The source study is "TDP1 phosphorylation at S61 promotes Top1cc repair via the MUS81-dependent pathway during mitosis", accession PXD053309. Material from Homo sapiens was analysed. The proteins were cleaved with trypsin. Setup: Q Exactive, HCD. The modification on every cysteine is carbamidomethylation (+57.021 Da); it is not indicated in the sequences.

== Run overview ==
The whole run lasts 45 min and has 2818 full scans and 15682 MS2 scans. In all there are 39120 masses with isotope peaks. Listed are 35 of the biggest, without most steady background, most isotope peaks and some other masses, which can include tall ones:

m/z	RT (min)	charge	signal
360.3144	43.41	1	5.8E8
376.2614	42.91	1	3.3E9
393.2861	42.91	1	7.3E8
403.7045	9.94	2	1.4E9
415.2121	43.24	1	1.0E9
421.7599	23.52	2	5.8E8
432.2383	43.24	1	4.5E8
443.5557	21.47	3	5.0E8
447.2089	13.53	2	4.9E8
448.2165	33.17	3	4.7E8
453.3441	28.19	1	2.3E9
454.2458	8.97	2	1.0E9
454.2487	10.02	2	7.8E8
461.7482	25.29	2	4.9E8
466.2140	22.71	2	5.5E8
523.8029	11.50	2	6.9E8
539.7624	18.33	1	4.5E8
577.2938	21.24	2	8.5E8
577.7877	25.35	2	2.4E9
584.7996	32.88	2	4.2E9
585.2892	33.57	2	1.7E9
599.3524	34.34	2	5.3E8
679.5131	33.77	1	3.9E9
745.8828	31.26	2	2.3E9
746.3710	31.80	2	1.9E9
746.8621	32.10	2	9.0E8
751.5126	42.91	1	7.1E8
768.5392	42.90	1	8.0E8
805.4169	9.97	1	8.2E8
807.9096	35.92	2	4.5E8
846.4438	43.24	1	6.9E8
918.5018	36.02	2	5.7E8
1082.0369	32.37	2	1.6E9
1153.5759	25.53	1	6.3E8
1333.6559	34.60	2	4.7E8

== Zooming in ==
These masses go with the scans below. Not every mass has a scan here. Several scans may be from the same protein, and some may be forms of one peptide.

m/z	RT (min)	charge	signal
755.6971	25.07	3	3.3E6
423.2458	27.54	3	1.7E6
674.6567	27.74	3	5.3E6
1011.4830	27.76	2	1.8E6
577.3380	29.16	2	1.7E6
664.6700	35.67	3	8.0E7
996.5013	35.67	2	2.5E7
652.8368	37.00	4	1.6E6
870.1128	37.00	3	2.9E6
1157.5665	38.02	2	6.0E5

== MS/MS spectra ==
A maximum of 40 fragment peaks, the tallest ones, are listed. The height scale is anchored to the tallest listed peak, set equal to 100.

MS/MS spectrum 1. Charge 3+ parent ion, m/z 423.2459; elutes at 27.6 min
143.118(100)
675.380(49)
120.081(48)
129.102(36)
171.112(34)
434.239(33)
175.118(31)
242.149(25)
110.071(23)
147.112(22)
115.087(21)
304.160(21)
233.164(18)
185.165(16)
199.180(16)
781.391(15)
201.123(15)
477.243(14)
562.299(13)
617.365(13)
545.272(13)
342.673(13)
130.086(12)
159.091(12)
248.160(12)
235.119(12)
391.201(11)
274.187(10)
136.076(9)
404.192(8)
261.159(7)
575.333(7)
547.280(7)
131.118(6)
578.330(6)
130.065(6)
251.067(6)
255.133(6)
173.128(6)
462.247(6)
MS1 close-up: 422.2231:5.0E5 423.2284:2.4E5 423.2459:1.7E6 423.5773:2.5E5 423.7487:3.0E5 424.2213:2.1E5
Rank 1: LFLLPHKDQ(+0.98)R (firm)
From: FACT complex subunit SSRP1 (SSRP1, Q08945)
Interpreted peaks:
110.071	imm(H)
120.081	imm(F)
175.118	y1
233.164	a2
261.159	b2
304.160	y2
342.673	y5++
391.201	y6++
547.280	y4
781.391	y6

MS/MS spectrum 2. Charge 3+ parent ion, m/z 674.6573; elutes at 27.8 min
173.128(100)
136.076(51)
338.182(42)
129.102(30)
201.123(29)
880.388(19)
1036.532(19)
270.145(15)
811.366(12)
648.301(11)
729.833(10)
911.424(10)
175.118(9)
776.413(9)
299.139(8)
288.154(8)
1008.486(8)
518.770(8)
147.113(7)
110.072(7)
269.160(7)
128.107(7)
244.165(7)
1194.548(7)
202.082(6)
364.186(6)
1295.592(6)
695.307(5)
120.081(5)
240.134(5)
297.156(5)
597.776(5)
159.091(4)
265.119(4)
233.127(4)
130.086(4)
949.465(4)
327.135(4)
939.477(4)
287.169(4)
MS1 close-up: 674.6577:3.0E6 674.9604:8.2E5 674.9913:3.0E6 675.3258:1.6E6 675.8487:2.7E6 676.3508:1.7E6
Rank 1: SISLYYTGEKGQNQDYR (firm)
From: Nucleolin (NCL, P19338)
Interpreted peaks:
136.076	imm(Y)
173.128	a2
175.118	y1
201.123	b2
265.119	int(YT)
270.145	b3-H2O
288.154	b3
299.139	int(YY-CO)
327.135	int(YY)
338.182	y2
364.186	int(SLY)
597.776	y10++
648.301	y11++
695.307	y5
729.833	y12++
811.366	y13++
880.388	y7
911.424	y15++
1008.486	y8
1194.548	y10
1295.592	y11

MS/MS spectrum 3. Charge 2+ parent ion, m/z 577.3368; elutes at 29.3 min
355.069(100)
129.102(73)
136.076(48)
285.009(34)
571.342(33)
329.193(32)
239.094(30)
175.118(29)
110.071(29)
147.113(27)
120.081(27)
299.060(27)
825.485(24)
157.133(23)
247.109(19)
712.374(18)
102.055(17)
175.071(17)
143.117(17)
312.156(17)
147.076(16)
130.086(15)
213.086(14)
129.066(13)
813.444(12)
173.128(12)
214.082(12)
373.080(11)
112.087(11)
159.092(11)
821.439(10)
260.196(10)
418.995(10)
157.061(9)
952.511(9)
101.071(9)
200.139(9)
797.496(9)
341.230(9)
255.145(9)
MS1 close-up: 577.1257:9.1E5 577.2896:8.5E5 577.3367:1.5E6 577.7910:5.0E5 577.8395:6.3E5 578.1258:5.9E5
Rank 1: AIRLELQ(+0.98)GPR (tentative)
From: Nucleolin (NCL, P19338), if the peptide is right
Interpreted peaks:
102.055	imm(E)
112.087	imm(R-NH3)
157.133	a2
175.118	y1
255.145	y2-NH3
329.193	y3
341.230	b3
813.444	y7
825.485	b7
952.511	y8-NH3

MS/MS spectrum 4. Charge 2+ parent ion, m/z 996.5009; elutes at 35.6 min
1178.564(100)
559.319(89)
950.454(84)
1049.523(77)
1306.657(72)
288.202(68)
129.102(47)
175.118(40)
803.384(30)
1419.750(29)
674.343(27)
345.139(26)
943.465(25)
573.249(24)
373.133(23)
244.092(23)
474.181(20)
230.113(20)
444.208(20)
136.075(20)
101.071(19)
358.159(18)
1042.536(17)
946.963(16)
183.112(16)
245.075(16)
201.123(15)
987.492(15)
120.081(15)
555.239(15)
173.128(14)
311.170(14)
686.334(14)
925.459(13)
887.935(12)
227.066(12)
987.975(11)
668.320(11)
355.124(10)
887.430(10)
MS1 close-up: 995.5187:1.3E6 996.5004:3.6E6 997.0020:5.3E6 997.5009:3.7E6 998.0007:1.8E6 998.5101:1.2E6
Rank 1: VTQDELKEVFEDAAEIR (firm)
From: Nucleolin (NCL, P19338)
Interpreted peaks:
101.071	imm(Q)
120.081	imm(F)
173.128	a2
175.118	y1
183.112	b2-H2O
201.123	b2
227.066	int(DE-H2O)
230.113	int(TQ)
244.092	int(QD)
245.075	int(DE)
288.202	y2
311.170	b3-H2O
345.139	int(TQD)
355.124	int(QDE-H2O)
358.159	int(DEL)
373.133	int(QDE)
444.208	b4
474.181	int(TQDE)
555.239	b5-H2O
559.319	y5
573.249	b5
668.320	b6-H2O
674.343	y6
686.334	b6
803.384	y7
887.430	y15-H2O++
887.935	y15-H2O++ isotope
925.459	b8-H2O
943.465	b8
946.963	y16++
950.454	y8
987.492	precursor-H2O++
987.975	precursor-NH3++
1042.536	b9
1049.523	y9
1178.564	y10
1306.657	y11
1419.750	y12

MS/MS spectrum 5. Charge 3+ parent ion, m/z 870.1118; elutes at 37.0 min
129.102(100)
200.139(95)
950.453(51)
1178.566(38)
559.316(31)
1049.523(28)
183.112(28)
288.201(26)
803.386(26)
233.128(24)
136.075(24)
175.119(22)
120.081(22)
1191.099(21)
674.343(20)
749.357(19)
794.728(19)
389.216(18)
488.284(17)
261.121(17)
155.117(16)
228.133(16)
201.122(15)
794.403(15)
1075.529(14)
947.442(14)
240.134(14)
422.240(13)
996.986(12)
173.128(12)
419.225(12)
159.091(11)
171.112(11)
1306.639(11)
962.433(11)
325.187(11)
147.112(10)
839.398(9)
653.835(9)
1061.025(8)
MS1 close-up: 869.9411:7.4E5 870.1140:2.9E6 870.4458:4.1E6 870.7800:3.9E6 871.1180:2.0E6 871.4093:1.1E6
Relative to scan 4, this peptide measures about 616.33 Da heavier. Recurring here: that scan's y2, y5, y6, y7, y8, y9, y10 and y11.
Rank 1: NLPYKVTQ(+0.98)DELKEVFEDAAEIR (good)
From: Nucleolin (NCL, P19338)
Interpreted peaks:
120.081	imm(F)
136.075	imm(Y)
173.128	int(VT-CO)
175.119	y1
183.112	int(VT-H2O)
200.139	a2
201.122	int(VT)
228.133	b2
233.128	int(PY-CO)
261.121	int(PY)
288.201	y2
325.187	b3
389.216	int(PYK)
488.284	y4
559.316	y5
653.835	y11++
674.343	y6
794.403	y20+++
803.386	y7
947.442	y16++
950.453	y8
996.986	y17++
1049.523	y9
1061.025	b18++
1178.566	y10
1191.099	y20++
1306.639	y11

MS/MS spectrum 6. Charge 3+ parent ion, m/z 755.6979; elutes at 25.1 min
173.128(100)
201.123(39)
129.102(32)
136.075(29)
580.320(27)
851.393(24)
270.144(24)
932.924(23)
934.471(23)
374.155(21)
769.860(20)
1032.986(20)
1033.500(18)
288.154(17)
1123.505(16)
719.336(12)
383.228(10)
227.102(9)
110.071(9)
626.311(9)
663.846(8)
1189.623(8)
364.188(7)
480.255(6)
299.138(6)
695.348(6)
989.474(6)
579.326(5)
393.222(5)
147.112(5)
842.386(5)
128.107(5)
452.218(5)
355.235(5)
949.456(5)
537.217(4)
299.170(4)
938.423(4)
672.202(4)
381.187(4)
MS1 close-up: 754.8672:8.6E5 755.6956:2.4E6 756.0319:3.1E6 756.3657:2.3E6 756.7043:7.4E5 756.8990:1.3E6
Against scan 2, the neutral mass is about 243.12 Da heavier. The peaks in common include scan 2's b2 and b3. Moved by the same mass, divided by the ion's charge: scan 2's y5 to 938.423 (y8 here), y7 to 1123.505 (y10 here), y10++ to 719.336 (y13++ here), y11++ to 769.860 (y14++ here), y12++ to 851.393 (y15++ here).
Rank 1: SISLYYTGEKGQNQ(+0.98)DYRGGK (fair); or SISLYYTGEKGQN(+0.98)QDYRGGK (speculative); or SISLYYTGEKGQ(+0.98)NQDYRGGK (speculative)
From: Nucleolin (NCL, P19338)
Interpreted peaks, assuming the first:
129.102	y1-H2O
136.075	imm(Y)
147.112	y1
173.128	a2
201.123	b2
270.144	b3-H2O
288.154	b3
364.188	int(SLY)
383.228	b4-H2O
580.320	y5
626.311	y11++
695.348	y6
719.336	y13++
769.860	y14++
842.386	y15-H2O++
851.393	y15++
932.924	y16++
938.423	y8
989.474	y17++
1032.986	y18++
1123.505	y10

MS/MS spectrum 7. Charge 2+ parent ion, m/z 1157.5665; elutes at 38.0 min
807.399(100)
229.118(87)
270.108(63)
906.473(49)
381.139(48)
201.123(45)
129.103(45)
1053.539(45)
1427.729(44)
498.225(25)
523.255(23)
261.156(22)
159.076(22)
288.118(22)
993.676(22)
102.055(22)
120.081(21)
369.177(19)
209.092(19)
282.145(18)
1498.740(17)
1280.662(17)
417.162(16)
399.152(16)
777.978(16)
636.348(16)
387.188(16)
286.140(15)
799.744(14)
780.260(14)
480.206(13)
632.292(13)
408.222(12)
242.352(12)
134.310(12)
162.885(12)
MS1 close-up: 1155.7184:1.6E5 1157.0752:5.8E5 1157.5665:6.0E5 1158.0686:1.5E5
Rank 1: VEGTEPTTAFNLFVGNLN(+0.98)FNK via the M+1 peak (fair)
From: Nucleolin (NCL, P19338), if the peptide is right
Interpreted peaks:
102.055	imm(E)
120.081	imm(F)
129.103	y1-H2O
159.076	int(GT)
201.123	a2
229.118	b2
261.156	y2
270.108	int(EGT-H2O)
286.140	b3
288.118	int(EGT)
369.177	b4-H2O
387.188	b4
408.222	y3
417.162	int(EGTE)
498.225	b5-H2O
523.255	y4
807.399	y7
906.473	y8
1053.539	y9
1280.662	y11
1427.729	y12

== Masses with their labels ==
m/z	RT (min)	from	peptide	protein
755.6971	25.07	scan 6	SISLYYTGEKGQNQ(+0.98)DYRGGK (site uncertain)	NCL
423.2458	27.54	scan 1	LFLLPHKDQ(+0.98)R	SSRP1
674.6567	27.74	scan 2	SISLYYTGEKGQNQDYR	NCL
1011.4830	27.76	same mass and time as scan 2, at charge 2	SISLYYTGEKGQNQDYR	NCL
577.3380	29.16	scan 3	AIRLELQ(+0.98)GPR (only a guess)	NCL, if the peptide is right
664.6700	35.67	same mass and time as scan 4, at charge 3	VTQDELKEVFEDAAEIR	NCL
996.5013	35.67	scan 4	VTQDELKEVFEDAAEIR	NCL
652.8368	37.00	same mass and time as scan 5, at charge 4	NLPYKVTQ(+0.98)DELKEVFEDAAEIR	NCL
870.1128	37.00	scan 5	NLPYKVTQ(+0.98)DELKEVFEDAAEIR	NCL
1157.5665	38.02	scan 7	VEGTEPTTAFNLFVGNLN(+0.98)FNK via the M+1 peak (uncertain)	NCL, if the peptide is right

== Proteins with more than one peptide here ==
- Scans 2, 4, 5 and 6: 4 peptides of Nucleolin (NCL, P19338). These scans cover residues 399-420 and 458-477 of its 710 residues. Scans 3 and 7 may belong here too.